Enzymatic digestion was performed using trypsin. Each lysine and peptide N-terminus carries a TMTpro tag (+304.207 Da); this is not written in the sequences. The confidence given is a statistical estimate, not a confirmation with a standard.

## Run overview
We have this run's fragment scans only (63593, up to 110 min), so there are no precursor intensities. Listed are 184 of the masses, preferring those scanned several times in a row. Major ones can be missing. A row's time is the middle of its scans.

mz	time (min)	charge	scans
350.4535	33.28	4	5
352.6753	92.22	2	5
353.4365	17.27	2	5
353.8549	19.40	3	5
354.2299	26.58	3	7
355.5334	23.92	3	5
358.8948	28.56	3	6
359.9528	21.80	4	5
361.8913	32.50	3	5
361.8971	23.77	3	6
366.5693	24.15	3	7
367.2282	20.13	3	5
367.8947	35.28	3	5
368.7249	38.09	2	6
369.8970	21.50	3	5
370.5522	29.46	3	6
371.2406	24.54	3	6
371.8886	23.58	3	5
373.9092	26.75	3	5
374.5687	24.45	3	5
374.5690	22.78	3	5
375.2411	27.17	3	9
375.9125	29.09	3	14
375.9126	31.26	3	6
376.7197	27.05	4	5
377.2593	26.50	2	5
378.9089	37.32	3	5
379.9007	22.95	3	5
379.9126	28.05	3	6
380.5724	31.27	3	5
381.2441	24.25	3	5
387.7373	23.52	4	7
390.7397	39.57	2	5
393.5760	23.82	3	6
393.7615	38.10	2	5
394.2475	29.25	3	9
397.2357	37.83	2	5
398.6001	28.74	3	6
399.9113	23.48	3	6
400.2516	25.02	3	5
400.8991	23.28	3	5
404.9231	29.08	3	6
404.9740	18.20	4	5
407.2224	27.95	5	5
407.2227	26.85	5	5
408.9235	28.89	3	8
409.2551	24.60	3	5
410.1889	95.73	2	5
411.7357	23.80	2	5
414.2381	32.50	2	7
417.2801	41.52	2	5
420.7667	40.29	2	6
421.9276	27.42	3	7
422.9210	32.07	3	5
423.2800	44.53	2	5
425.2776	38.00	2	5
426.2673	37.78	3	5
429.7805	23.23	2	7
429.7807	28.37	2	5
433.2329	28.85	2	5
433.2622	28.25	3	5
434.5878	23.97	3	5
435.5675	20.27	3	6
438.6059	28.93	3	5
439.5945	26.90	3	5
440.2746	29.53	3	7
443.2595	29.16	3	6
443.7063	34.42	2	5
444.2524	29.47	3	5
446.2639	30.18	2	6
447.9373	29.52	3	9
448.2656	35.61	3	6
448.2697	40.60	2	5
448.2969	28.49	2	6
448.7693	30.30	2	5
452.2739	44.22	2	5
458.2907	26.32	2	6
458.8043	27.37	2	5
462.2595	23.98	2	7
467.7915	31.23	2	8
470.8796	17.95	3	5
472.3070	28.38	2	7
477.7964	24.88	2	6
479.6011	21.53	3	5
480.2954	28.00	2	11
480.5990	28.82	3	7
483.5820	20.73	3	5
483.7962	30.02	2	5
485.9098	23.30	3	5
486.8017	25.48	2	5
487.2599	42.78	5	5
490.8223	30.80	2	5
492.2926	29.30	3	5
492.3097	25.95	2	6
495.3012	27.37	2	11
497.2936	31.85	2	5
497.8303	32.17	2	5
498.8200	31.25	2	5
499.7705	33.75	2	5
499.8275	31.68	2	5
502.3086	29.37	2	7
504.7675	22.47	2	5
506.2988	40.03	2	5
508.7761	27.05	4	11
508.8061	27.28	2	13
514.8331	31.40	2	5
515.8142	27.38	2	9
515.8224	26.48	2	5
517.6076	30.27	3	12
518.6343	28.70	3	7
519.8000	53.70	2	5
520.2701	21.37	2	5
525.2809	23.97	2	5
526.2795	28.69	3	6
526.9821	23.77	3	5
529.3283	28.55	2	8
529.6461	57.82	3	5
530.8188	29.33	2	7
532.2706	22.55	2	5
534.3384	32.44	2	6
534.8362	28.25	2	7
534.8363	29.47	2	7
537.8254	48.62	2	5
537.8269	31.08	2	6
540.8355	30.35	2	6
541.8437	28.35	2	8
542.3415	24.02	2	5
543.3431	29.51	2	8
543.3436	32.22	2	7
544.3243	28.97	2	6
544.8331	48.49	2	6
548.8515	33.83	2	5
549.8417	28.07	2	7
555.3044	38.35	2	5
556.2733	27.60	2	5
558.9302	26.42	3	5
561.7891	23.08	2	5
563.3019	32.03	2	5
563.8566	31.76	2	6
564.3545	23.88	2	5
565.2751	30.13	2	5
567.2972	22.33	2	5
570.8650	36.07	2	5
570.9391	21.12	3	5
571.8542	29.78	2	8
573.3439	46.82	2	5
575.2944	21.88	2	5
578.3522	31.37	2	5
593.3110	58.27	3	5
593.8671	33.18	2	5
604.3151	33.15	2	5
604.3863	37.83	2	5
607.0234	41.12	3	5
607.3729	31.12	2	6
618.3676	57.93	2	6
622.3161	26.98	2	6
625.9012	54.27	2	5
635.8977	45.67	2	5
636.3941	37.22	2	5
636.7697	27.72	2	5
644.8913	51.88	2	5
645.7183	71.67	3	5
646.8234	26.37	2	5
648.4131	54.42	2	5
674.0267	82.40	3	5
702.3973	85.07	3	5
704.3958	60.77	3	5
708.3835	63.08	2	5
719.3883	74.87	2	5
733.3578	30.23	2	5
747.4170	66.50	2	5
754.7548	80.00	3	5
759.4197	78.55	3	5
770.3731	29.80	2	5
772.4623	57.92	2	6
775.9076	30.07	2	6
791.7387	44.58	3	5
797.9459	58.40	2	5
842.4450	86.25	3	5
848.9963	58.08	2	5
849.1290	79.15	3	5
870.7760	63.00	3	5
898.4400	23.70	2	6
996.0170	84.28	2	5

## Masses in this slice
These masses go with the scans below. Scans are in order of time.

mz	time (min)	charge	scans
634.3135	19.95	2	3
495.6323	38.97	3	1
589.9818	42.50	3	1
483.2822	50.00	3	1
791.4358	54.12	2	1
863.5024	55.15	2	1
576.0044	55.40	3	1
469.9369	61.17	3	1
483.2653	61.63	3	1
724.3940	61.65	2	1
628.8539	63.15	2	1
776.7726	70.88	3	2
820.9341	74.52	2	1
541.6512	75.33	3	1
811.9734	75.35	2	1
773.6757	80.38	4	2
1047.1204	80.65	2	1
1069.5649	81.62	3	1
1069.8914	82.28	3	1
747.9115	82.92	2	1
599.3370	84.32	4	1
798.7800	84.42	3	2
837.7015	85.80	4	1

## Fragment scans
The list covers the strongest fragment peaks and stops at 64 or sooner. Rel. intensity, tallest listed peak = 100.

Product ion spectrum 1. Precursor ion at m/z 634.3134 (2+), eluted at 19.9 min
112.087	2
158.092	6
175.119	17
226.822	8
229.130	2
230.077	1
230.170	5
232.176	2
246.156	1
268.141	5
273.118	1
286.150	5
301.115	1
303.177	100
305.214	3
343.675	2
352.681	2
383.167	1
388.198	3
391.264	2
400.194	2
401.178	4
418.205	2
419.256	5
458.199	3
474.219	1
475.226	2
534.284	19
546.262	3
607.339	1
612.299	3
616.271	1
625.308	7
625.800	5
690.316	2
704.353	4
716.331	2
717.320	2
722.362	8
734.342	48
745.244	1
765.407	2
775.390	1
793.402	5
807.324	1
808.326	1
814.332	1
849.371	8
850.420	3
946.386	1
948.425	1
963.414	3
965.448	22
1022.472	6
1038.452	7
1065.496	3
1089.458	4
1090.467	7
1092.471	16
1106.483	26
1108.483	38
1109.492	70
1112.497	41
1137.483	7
ID: NDTSAGDGAR
Probability correct: 0.99
Peak annotations: 303.177: y3, 734.342: y8, 965.448: b7, 534.284: b2, 175.119: y1, 849.371: y9, 722.362: b4, 625.308: precursor-H2O 2+, 1022.472: b8, 158.092: y1-NH3, 793.402: b5, 286.150: y3-NH3, 625.800: precursor-NH3 2+, 419.256: b1, 704.353: b4-H2O, 401.178: y4-NH3, 458.199: y5-NH3, 546.262: y6, 305.214: tag ion, 850.420: b6, 716.331: y8-H2O, 418.205: y4, 765.407: a5, 475.226: y5, 112.087: imm R-NH3, 229.130: y2-NH3, 717.320: y8-NH3, 391.264: a1, 400.194: y4-H2O, 246.156: y2, 607.339: a3, 230.077: internal GDG, 948.425: b7-NH3, 775.390: b5-H2O, 301.115: internal AGDG, 616.271: y7-NH3

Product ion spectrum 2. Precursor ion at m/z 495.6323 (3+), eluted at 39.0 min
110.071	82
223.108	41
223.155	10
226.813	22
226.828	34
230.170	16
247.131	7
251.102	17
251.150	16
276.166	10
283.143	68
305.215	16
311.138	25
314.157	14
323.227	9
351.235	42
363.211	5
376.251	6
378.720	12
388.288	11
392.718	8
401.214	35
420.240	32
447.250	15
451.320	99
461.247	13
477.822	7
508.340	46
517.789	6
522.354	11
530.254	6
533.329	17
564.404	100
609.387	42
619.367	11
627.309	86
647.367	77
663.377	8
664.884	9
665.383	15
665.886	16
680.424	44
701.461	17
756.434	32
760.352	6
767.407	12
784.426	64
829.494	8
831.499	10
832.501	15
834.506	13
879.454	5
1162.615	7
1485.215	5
ID: DLNHHLK
Probability correct: 0.99
Peak annotations: 564.404: y2, 451.320: y1, 110.071: imm H, 647.367: b3, 784.426: b4, 351.235: y3 2+, 756.434: a4, 420.240: b1, 701.461: y3, 533.329: b2, 251.150: internal HL, 305.215: tag ion, 461.247: b5 2+, 767.407: b4-NH3, 619.367: a3, 223.155: internal HL-CO, 392.718: b4 2+, 517.789: b6 2+

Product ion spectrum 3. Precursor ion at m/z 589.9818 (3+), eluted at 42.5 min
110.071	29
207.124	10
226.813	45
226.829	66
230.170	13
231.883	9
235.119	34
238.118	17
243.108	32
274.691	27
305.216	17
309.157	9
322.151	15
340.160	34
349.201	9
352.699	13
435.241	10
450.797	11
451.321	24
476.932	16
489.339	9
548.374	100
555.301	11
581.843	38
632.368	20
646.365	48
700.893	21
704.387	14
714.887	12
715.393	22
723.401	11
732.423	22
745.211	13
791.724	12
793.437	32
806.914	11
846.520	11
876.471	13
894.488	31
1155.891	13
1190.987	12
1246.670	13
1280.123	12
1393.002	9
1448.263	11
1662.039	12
ID: KYFDEHPHS
Probability correct: 0.98
Peak annotations: 646.365: b5 2+, 581.843: b4 2+, 340.160: y3, 243.108: y2, 110.071: imm H, 305.216: tag ion, 322.151: y3-H2O, 714.887: b6 2+, 450.797: b2 2+

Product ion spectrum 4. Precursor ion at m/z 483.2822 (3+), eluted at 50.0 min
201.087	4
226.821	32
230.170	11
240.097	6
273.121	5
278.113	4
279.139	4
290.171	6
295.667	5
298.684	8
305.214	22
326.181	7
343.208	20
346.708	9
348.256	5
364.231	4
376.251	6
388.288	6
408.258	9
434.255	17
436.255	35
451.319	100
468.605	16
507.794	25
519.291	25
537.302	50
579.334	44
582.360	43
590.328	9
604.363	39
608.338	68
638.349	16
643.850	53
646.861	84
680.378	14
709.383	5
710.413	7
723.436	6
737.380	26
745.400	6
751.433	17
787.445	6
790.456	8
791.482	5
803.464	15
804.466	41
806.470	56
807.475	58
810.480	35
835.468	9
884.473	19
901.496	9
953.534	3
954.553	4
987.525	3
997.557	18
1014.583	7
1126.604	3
ID: ELGFTPRPAR
Probability correct: 0.99
Peak annotations: 579.334: y5-NH3, 604.363: b3, 507.794: y9 2+, 305.214: tag ion, 343.208: y3, 884.473: y8-NH3, 997.557: y9-NH3, 434.255: b1, 751.433: b4, 680.378: y6-NH3, 901.496: y8, 298.684: y5 2+, 1014.583: y9, 326.181: y3-NH3, 723.436: a4, 290.171: y5-NH3 2+

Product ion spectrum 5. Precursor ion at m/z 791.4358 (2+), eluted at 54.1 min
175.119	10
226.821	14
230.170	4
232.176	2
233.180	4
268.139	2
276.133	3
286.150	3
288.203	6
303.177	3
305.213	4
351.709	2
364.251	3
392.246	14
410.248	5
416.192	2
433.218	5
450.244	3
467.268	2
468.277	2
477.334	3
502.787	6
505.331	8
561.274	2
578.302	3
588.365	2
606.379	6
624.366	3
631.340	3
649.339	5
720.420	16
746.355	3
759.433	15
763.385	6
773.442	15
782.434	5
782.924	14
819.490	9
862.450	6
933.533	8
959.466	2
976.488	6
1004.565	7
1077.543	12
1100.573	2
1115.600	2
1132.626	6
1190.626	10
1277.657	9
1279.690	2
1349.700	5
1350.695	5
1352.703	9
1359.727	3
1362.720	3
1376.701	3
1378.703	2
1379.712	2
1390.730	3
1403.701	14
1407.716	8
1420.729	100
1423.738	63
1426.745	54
ID: SLTNVNAQFQR
Probability correct: 0.99
Peak annotations: 720.420: b4, 392.246: b1, 782.924: precursor-NH3 2+, 1077.543: y9, 175.119: y1, 1190.626: y10, 819.490: b5, 505.331: b2, 933.533: b6, 1004.565: b7, 763.385: y6, 1132.626: b8, 606.379: b3, 862.450: y7, 976.488: y8, 433.218: y3-NH3, 649.339: y5, 782.434: precursor-H2O 2+, 305.213: tag ion, 746.355: y6-NH3, 286.150: y2-NH3, 578.302: y4, 303.177: y2, 1390.730: b10-NH3, 364.251: a1, 450.244: y3, 477.334: a2, 959.466: y8-NH3, 1115.600: b8-NH3, 1279.690: b9, 588.365: b3-H2O, 561.274: y4-NH3

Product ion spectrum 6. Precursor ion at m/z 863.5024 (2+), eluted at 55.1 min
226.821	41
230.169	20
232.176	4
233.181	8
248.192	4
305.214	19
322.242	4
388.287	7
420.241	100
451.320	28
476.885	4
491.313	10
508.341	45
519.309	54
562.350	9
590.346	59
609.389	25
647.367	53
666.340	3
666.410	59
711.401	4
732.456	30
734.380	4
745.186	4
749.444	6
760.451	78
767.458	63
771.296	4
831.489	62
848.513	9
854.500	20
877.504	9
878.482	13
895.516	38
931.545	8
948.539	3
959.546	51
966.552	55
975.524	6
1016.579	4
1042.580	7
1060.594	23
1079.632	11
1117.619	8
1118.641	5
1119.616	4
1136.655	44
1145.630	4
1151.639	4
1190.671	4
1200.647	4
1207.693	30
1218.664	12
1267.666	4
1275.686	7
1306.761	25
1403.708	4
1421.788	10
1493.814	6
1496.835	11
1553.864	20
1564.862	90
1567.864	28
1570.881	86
ID: DVAGLAQTGTGK
Probability correct: 0.99
Peak annotations: 420.241: b1, 760.451: b5, 767.458: y5, 831.489: b6, 666.410: y4, 590.346: b3, 966.552: y7, 519.309: b2, 647.367: b4, 959.546: b7, 508.341: y2, 1136.655: y9, 895.516: y6, 732.456: a5, 1207.693: y10, 451.320: y1, 1306.761: y11, 609.389: y3, 1060.594: b8, 854.500: precursor-H2O 2+, 305.214: tag ion, 878.482: y6-NH3, 1218.664: b10, 1079.632: y8, 491.313: a2, 877.504: y6-H2O, 562.350: a3, 1117.619: b9, 1042.580: b8-H2O, 1275.686: b11, 749.444: y5-H2O, 1118.641: y9-H2O, 1190.671: y10-NH3, 1200.647: b10-H2O, 948.539: y7-H2O

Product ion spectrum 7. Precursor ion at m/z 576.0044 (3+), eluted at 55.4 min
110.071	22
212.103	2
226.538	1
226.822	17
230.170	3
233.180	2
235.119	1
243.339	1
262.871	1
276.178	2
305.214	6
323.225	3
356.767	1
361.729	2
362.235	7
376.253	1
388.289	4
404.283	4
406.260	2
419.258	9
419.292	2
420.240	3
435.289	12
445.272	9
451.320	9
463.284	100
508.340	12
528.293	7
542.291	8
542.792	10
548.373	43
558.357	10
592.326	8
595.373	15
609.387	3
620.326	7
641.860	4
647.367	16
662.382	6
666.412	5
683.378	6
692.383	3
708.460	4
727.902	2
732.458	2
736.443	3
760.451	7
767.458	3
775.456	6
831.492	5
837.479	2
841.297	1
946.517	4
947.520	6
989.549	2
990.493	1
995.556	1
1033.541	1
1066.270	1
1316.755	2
The same neutral mass as scan 6, at another charge and at about the same time. Recurring here: that scan's b4, b5, b6, y1, y2, y3, y4 and y5.
ID: DVAGLAQTGTGK
Probability correct: 0.90
Peak annotations: 647.367: b4, 508.340: y2, 451.320: y1, 760.451: b5, 305.214: tag ion, 666.412: y4, 831.492: b6, 609.387: y3, 767.458: y5, 420.240: b1, 732.458: a5
Apparently also in the isolation window: VELENGHVVTAHISGK (4+), giving 595.373: y3, 708.460: y4, 775.456: b4, 946.517: b6

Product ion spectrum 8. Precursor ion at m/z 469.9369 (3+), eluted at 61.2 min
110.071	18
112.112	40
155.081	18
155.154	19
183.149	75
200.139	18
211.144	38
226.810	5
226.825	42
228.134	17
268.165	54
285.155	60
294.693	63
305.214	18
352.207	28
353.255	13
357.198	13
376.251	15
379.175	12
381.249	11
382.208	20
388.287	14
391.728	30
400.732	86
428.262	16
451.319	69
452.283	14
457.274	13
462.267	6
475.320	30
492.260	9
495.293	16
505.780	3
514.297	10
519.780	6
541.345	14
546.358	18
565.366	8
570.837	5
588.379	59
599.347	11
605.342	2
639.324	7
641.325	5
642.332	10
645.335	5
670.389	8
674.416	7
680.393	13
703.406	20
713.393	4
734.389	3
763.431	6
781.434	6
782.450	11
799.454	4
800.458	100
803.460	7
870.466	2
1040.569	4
ID: AVAQELIGM(ox)R
Probability correct: 0.90
Peak annotations: 475.320: b2, 546.358: b3, 305.214: tag ion, 428.262: y4-CH4SO, 376.251: b1, 541.345: y5-CH4SO, 379.175: y3, 492.260: y4, 670.389: y6-CH4SO, 803.460: b5, 674.416: b4, 734.389: y6, 605.342: y5

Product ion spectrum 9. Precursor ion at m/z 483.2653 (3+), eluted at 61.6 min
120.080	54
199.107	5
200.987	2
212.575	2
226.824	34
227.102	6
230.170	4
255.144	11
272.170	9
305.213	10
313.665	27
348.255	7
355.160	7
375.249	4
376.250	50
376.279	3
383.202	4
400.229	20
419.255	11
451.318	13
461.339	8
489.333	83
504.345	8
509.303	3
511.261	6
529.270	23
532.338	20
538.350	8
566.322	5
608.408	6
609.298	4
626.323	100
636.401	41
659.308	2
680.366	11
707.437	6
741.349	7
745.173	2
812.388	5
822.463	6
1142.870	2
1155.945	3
ID: ALFADPEQPR
Probability correct: 0.99
Peak annotations: 626.323: y5, 489.333: b2, 120.080: imm F, 376.250: b1, 636.401: b3, 313.665: y5 2+, 529.270: y4, 400.229: y3, 255.144: y2-NH3, 305.213: tag ion, 272.170: y2, 461.339: a2, 741.349: y6, 355.160: internal PEQ, 348.255: a1, 608.408: a3, 822.463: b5, 511.261: y4-H2O, 707.437: b4, 227.102: internal PE, 199.107: internal PE-CO, 812.388: y7, 383.202: y3-NH3, 609.298: y5-NH3

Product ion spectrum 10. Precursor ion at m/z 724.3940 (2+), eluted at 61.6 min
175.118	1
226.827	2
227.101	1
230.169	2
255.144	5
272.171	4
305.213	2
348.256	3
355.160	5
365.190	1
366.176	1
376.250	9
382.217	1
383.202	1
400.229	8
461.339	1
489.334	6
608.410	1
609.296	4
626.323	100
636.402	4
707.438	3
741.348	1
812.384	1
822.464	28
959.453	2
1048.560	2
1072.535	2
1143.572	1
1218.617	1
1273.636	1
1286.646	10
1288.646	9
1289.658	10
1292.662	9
Same neutral mass as scan 9, at another charge and at about the same time. Recurring here: that scan's b3, b4, b5, y2, y3, y5, y6 and y7.
ID: ALFADPEQPR
Probability correct: 0.99
Peak annotations: 626.323: y5, 822.464: b5, 376.250: b1, 400.229: y3, 489.334: b2, 355.160: internal PEQ, 255.144: y2-NH3, 636.402: b3, 609.296: y5-NH3, 272.171: y2, 707.438: b4, 348.256: a1, 1072.535: y9, 1048.560: b7, 959.453: y8, 305.213: tag ion, 383.202: y3-NH3, 227.101: internal PE, 175.118: y1, 382.217: y3-H2O, 608.410: a3, 741.348: y6, 461.339: a2, 812.384: y7

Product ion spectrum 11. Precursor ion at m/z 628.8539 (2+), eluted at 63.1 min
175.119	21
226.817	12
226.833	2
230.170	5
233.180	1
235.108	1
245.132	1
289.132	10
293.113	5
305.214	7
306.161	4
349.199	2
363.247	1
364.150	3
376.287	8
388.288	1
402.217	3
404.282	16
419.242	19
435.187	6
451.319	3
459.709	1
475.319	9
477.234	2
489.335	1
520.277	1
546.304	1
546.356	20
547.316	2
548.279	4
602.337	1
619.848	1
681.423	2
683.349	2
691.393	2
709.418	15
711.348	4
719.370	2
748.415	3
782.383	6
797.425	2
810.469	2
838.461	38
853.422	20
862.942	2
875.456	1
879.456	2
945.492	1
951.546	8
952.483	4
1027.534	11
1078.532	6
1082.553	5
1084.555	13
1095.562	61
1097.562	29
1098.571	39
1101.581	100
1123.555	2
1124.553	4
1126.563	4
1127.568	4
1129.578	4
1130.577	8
ID: VAAYEIMR
Probability correct: 0.99
Peak annotations: 838.461: b5, 175.119: y1, 546.356: b3, 853.422: y7, 419.242: y3, 404.282: b1, 709.418: b4, 289.132: y2-NH3, 475.319: b2, 376.287: a1, 951.546: b6, 305.214: tag ion, 435.187: internal AAYE, 782.383: y6, 711.348: y5, 306.161: y2, 402.217: y3-NH3, 364.150: internal AYE, 810.469: a5, 477.234: internal AYEI, 681.423: a4, 619.848: precursor-H2O 2+

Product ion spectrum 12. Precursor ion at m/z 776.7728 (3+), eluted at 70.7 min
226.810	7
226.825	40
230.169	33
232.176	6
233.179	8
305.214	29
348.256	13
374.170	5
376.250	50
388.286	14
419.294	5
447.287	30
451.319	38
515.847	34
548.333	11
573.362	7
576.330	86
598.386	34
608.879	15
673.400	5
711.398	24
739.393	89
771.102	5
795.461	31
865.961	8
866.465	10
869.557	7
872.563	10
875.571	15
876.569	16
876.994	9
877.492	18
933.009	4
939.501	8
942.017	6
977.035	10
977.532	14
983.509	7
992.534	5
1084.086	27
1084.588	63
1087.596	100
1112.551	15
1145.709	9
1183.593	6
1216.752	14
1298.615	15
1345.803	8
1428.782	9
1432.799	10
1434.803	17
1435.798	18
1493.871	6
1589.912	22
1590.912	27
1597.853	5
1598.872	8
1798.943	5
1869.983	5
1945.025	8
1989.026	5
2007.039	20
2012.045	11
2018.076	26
ID: AAEYPFEADKFK
Probability correct: 0.99
Peak annotations: 739.393: b4, 576.330: b3, 376.250: b1, 451.319: y1, 598.386: y2, 515.847: y3 2+, 795.461: y8 2+, 447.287: b2, 305.214: tag ion, 1590.912: y8 isotope, 711.398: a4, 1589.912: y8, 608.879: y5 2+, 1112.551: b7, 1298.615: b9, 1216.752: y5, 977.532: y11 2+ isotope, 348.256: a1, 548.333: a3, 977.035: y11 2+, 866.465: b10 2+ isotope, 1145.709: y4, 876.994: y9 2+, 865.961: b10 2+, 939.501: b11 2+, 1345.803: y6, 983.509: b6, 573.362: y4 2+, 1183.593: b8, 374.170: internal PFE, 992.534: internal PFEADK, 771.102: precursor-NH3 3+, 673.400: y6 2+, 419.294: a2

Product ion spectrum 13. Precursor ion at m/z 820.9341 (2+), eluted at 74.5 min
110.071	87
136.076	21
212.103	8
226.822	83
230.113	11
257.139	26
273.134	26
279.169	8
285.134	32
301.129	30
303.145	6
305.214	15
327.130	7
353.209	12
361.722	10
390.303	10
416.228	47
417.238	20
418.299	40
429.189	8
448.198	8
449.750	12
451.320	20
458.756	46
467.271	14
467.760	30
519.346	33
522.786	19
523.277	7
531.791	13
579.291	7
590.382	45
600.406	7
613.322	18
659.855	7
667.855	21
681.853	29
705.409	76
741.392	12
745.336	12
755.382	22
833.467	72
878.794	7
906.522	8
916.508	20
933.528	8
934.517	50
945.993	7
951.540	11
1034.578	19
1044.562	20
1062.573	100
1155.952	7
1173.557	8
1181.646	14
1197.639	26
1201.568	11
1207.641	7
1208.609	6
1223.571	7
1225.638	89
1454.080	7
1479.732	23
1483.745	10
ID: LTADQTQYHFL
Probability correct: 0.99
Peak annotations: 1062.573: b7, 1225.638: b8, 110.071: imm H, 705.409: b4, 833.467: b5, 934.517: b6, 416.228: y3, 590.382: b3, 418.299: b1, 519.346: b2, 285.134: internal HF, 301.129: internal YH, 681.853: b9 2+, 1197.639: a8, 257.139: internal HF-CO, 273.134: internal YH-CO, 755.382: b10 2+, 136.076: imm Y, 1044.562: b7-H2O, 916.508: b6-H2O, 1034.578: a7, 305.214: tag ion, 230.113: internal QT, 390.303: a1, 212.103: internal QT-H2O, 906.522: a6, 448.198: internal YHF, 279.169: y2, 429.189: internal QYH, 579.291: y4, 1223.571: y10, 1208.609: b8-NH3

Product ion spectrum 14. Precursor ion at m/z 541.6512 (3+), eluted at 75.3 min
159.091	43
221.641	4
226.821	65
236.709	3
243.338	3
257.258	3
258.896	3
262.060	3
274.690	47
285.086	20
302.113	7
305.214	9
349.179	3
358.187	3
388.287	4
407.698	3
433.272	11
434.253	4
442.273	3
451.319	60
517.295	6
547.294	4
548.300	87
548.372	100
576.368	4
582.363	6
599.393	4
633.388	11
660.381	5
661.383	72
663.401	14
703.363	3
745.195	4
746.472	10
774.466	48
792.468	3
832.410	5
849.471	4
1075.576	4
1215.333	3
ID: QDLLWDPK
Probability correct: 0.95
Peak annotations: 548.372: y2, 548.300: b2, 661.383: b3, 451.319: y1, 774.466: b4, 274.690: y2 2+, 159.091: imm W, 663.401: y3, 633.388: a3, 433.272: b1, 746.472: a4, 305.214: tag ion, 302.113: internal WD, 849.471: y4, 1075.576: b6

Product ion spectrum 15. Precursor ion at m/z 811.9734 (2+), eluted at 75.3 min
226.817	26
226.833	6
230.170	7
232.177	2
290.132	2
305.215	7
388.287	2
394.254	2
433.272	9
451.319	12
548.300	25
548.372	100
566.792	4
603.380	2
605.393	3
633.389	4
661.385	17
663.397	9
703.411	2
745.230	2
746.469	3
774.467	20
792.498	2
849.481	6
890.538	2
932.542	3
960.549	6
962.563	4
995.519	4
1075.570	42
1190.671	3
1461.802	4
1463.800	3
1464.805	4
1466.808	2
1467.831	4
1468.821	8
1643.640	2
The same neutral mass as scan 14, in a different charge state and at about the same time. Recurring here: scan 14's b2, b3, b4, b6, y1, y2, y3 and y4.
ID: QDLLWDPK
Probability correct: 0.95
Peak annotations: 548.372: y2, 1075.570: b6, 548.300: b2, 774.467: b4, 661.385: b3, 451.319: y1, 433.272: b1, 663.397: y3, 305.215: tag ion, 960.549: b5, 849.481: y4, 962.563: y5, 633.389: a3, 746.469: a4, 1190.671: y7

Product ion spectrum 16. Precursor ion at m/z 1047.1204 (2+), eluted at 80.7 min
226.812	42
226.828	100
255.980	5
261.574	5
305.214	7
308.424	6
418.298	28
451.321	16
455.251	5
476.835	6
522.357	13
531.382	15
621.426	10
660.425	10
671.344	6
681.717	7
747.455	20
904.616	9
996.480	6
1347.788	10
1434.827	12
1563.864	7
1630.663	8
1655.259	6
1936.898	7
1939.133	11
ID: LIESPETDGLIVAK
Probability correct: 0.99
Peak annotations: 418.298: b1, 747.455: b4, 451.321: y1, 531.382: b2, 522.357: y2, 660.425: b3, 621.426: y3, 904.616: y6, 305.214: tag ion

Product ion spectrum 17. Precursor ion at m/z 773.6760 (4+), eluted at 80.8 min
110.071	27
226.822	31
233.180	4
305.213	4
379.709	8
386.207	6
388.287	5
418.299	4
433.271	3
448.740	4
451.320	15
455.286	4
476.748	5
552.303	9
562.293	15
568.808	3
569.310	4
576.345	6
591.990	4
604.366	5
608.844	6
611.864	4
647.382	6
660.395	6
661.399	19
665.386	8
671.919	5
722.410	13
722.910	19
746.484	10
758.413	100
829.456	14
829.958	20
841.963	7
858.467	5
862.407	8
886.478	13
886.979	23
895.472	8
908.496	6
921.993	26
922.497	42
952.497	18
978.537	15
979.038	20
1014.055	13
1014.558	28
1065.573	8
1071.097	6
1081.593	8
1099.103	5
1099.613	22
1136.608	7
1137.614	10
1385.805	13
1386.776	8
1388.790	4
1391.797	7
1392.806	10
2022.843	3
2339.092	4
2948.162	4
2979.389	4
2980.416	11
ID: IGEIRDDILNVN(deam)GGAIALGHPVGATGTR
Probability correct: 0.90
Could also be: IGEIRDDILN(deam)VNGGAIALGHPVGATGTR, 0.05
Peak annotations under the best match: 758.413: y8, 922.497: b15 2+ isotope, 1014.558: b17 2+ isotope, 110.071: imm H, 921.993: b15 2+, 886.979: b14 2+ isotope, 979.038: b16 2+ isotope, 829.958: b12 2+ isotope, 722.910: b10 2+ isotope, 952.497: y10, 978.537: b16 2+, 562.293: y6, 829.456: b12 2+, 886.478: b14 2+, 722.410: b10 2+, 1014.055: b17 2+, 1137.614: y12 isotope, 552.303: b7 2+, 379.709: y8 2+, 1065.573: y11, 895.472: y9, 665.386: b9 2+, 1136.608: y12, 608.844: b8 2+, 476.748: y10 2+, 1099.103: b19 2+, 604.366: b3, 569.310: y12 2+ isotope, 418.299: b1, 305.213: tag ion, 568.808: y12 2+

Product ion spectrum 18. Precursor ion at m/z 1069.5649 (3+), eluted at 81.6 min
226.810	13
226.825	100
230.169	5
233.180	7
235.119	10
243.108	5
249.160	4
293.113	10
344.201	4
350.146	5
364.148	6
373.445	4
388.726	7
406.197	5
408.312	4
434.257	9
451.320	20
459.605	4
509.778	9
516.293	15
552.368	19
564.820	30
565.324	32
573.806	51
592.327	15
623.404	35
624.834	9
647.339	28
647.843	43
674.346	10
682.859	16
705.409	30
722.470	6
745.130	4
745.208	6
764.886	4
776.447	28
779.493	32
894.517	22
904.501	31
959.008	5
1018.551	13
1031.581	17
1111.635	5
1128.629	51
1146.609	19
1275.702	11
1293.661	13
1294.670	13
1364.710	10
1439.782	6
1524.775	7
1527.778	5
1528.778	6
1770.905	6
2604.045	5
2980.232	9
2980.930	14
ID: EGTLAQNQFAYELYFPHNGVATK
Probability correct: 0.99
Peak annotations: 623.404: y3, 779.493: y5, 904.501: b6, 705.409: b4, 776.447: b5, 451.320: y1, 1146.609: b8, 552.368: y2, 592.327: b3, 1018.551: b7, 1364.710: b10, 434.257: b1, 722.470: y4, 1528.778: b11 isotope, 364.148: internal AYE, 1527.778: b11, 406.197: internal YEL

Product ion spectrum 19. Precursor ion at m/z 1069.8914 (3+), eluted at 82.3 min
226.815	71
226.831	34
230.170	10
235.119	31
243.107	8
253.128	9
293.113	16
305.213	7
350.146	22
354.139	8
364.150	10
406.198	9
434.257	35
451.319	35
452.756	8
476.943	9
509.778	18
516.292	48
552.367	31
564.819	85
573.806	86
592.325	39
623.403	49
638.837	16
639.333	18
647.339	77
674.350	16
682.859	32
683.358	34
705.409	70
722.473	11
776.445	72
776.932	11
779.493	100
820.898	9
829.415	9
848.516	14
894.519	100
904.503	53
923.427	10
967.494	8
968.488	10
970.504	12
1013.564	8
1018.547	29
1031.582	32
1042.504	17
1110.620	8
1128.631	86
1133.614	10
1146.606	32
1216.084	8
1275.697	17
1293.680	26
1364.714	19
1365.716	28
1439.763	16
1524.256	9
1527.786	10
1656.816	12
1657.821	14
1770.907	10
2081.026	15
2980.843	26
Relative to scan 18, this peptide measures about 0.98 Da heavier. Shared peaks include scan 18's b8, b10, b11, y1, y2, y3, y4 and y5.
ID: EGTLAQNQFAYELYFPHN(deam)GVATK
Probability correct: 0.99
Peak annotations: 779.493: y5, 894.519: y6, 1128.631: y8, 564.819: y8 2+, 776.445: b5, 705.409: b4, 904.503: b6, 623.403: y3, 516.292: y7 2+, 592.325: b3, 451.319: y1, 434.257: b1, 1031.582: y7, 1146.606: b8, 552.367: y2, 235.119: internal PH, 1018.547: b7, 1365.716: b10 isotope, 1293.680: b9, 350.146: internal PHN(deam), 1364.714: b10, 1275.697: y9, 293.113: internal YE, 1657.821: b12 isotope, 1656.816: b12, 722.473: y4, 1527.786: b11, 364.150: internal AYE, 406.198: internal YEL, 1013.564: y7-H2O, 1110.620: y8-H2O, 243.107: internal QN, 305.213: tag ion

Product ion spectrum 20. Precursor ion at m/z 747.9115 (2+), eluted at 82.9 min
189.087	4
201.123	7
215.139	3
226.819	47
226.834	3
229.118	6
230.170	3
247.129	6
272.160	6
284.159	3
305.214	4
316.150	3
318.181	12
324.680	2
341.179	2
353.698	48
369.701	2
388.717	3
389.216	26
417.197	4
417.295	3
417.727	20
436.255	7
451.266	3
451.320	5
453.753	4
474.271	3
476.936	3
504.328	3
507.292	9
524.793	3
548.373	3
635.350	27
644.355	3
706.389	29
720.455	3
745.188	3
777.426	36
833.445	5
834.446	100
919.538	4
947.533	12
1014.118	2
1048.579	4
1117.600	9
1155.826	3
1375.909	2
ID: MAQAAGITSIDL
Probability correct: 0.99
Peak annotations: 834.446: b6, 777.426: b5, 706.389: b4, 635.350: b3, 947.533: b7, 507.292: b2, 1117.600: b9-H2O, 436.255: b1, 201.123: internal SI, 272.160: internal GIT, 247.129: y2, 229.118: y2-H2O, 305.214: tag ion, 417.197: internal TSID, 919.538: a7, 1048.579: b8, 189.087: internal TS, 316.150: internal SID, 215.139: internal IT

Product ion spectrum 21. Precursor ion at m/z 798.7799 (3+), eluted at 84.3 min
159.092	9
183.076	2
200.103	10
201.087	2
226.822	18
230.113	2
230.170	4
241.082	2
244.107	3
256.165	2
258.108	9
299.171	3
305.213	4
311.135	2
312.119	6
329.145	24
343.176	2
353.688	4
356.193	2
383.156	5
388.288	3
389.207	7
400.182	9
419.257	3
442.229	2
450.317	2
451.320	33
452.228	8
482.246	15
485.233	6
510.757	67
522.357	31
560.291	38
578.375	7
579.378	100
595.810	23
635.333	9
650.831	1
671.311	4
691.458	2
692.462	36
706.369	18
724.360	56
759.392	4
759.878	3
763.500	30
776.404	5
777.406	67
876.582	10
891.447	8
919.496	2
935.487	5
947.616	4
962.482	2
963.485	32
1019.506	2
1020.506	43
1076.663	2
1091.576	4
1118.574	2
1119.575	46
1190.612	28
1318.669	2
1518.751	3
ID: NSEAAWGVAQEAIAIGAK
Probability correct: 0.99
Peak annotations: 579.378: y3, 777.406: b5, 1119.575: b8, 1020.506: b7, 692.462: y4, 451.320: y1, 963.485: b6, 522.357: y2, 763.500: y5, 1190.612: b9, 329.145: internal AQE, 706.369: b4, 200.103: internal AQ, 876.582: y6, 159.092: imm W, 635.333: b3, 400.182: internal AQEA, 258.108: internal QE, 935.487: a6, 305.213: tag ion, 947.616: y7, 759.392: b5-H2O, 1091.576: a8, 244.107: internal WG, 1518.751: b12, 419.257: b1, 299.171: internal VAQ, 1318.669: b10, 311.135: internal AQE-H2O, 343.176: internal WGV, 1076.663: y8, 356.193: internal GVAQ, 183.076: internal EA-H2O, 442.229: internal QEAI, 201.087: internal EA, 256.165: internal AIA, 230.113: internal QE-CO

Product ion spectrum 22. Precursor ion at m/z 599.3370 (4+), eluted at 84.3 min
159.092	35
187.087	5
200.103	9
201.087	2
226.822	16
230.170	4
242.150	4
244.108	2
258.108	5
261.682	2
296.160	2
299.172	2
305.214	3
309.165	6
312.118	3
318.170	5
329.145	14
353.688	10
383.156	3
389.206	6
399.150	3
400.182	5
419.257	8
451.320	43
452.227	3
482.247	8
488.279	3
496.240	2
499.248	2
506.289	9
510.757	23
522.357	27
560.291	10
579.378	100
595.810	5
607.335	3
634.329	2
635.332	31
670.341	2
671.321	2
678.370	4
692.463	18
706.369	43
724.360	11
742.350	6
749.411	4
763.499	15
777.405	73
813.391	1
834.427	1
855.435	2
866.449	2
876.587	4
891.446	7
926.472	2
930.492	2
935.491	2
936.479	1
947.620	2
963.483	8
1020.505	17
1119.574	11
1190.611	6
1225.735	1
Same neutral mass as scan 21, at another charge and at about the same time. The peaks in common include that scan's b9, y1, y2, y3, y4, y5, y6 and y7.
ID: NSEAAWGVAQEAIAIGAK
Probability correct: 0.99
Peak annotations: 579.378: y3, 777.405: b5, 451.320: y1, 706.369: b4, 159.092: imm W, 635.332: b3, 522.357: y2, 692.463: y4, 1020.505: b7, 763.499: y5, 329.145: internal AQE, 1119.574: b8, 506.289: b2, 200.103: internal AQ, 419.257: b1, 963.483: b6, 1190.611: b9, 400.182: internal AQEA, 258.108: internal QE, 749.411: a5, 876.587: y6, 678.370: a4, 242.150: internal AIG, 607.335: a3, 488.279: b2-H2O, 305.214: tag ion, 244.108: internal WG, 201.087: internal EA, 261.682: y2 2+, 947.620: y7, 299.172: internal VAQ, 935.491: a6

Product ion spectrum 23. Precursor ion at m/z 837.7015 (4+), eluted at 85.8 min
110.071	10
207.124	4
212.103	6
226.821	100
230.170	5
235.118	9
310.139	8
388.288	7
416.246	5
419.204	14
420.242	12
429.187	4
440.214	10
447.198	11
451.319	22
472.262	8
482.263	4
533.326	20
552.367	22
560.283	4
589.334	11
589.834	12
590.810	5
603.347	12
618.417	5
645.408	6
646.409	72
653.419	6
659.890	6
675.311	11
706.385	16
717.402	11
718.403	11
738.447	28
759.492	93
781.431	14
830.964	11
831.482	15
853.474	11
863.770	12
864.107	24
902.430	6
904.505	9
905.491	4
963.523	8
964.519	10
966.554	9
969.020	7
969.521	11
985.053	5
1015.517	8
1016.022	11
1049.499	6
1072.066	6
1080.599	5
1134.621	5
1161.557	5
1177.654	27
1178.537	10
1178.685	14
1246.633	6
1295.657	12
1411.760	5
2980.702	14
ID: DLLIPPDHIDQVFEPHPNLDWTK
Probability correct: 0.99
Peak annotations: 759.492: b4, 646.409: b3, 738.447: y3, 1177.654: y7, 864.107: y19 3+ isotope, 451.319: y1, 552.367: y2, 533.326: b2, 706.385: y9 2+, 781.431: b11 2+, 863.770: y19 3+, 603.347: b8 2+, 420.242: b1, 589.834: y7 2+ isotope, 853.474: y4, 675.311: internal PPDHID, 1016.022: y14 2+ isotope, 830.964: b12 2+, 969.521: b14 2+ isotope, 717.402: b10 2+, 447.198: internal PPDH, 589.334: y7 2+, 440.214: internal PNLD, 110.071: imm H, 235.118: internal PH, 904.505: b13 2+, 966.554: y5, 310.139: internal PPD, 1015.517: y14 2+, 969.020: b14 2+, 1246.633: y18 2+, 212.103: internal PN, 1072.066: y15 2+, 659.890: b9 2+, 1080.599: y6, 1411.760: y9, 618.417: a3, 207.124: internal PH-CO, 560.283: internal PPDHI

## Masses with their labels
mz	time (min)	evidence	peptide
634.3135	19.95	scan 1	NDTSAGDGAR
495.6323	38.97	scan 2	DLNHHLK
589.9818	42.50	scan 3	KYFDEHPHS
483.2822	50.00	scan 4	ELGFTPRPAR
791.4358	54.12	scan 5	SLTNVNAQFQR
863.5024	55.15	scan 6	DVAGLAQTGTGK
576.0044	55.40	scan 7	DVAGLAQTGTGK
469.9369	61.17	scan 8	AVAQELIGM(ox)R
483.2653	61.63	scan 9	ALFADPEQPR
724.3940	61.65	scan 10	ALFADPEQPR
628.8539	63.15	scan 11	VAAYEIMR
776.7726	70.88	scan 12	AAEYPFEADKFK
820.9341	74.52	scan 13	LTADQTQYHFL
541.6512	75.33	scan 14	QDLLWDPK
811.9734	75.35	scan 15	QDLLWDPK
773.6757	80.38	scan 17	IGEIRDDILNVN(deam)GGAIALGHPVGATGTR (site uncertain)
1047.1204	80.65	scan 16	LIESPETDGLIVAK
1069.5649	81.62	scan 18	EGTLAQNQFAYELYFPHNGVATK
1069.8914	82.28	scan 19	EGTLAQNQFAYELYFPHN(deam)GVATK
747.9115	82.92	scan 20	MAQAAGITSIDL
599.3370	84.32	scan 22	NSEAAWGVAQEAIAIGAK
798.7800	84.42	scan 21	NSEAAWGVAQEAIAIGAK
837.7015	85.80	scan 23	DLLIPPDHIDQVFEPHPNLDWTK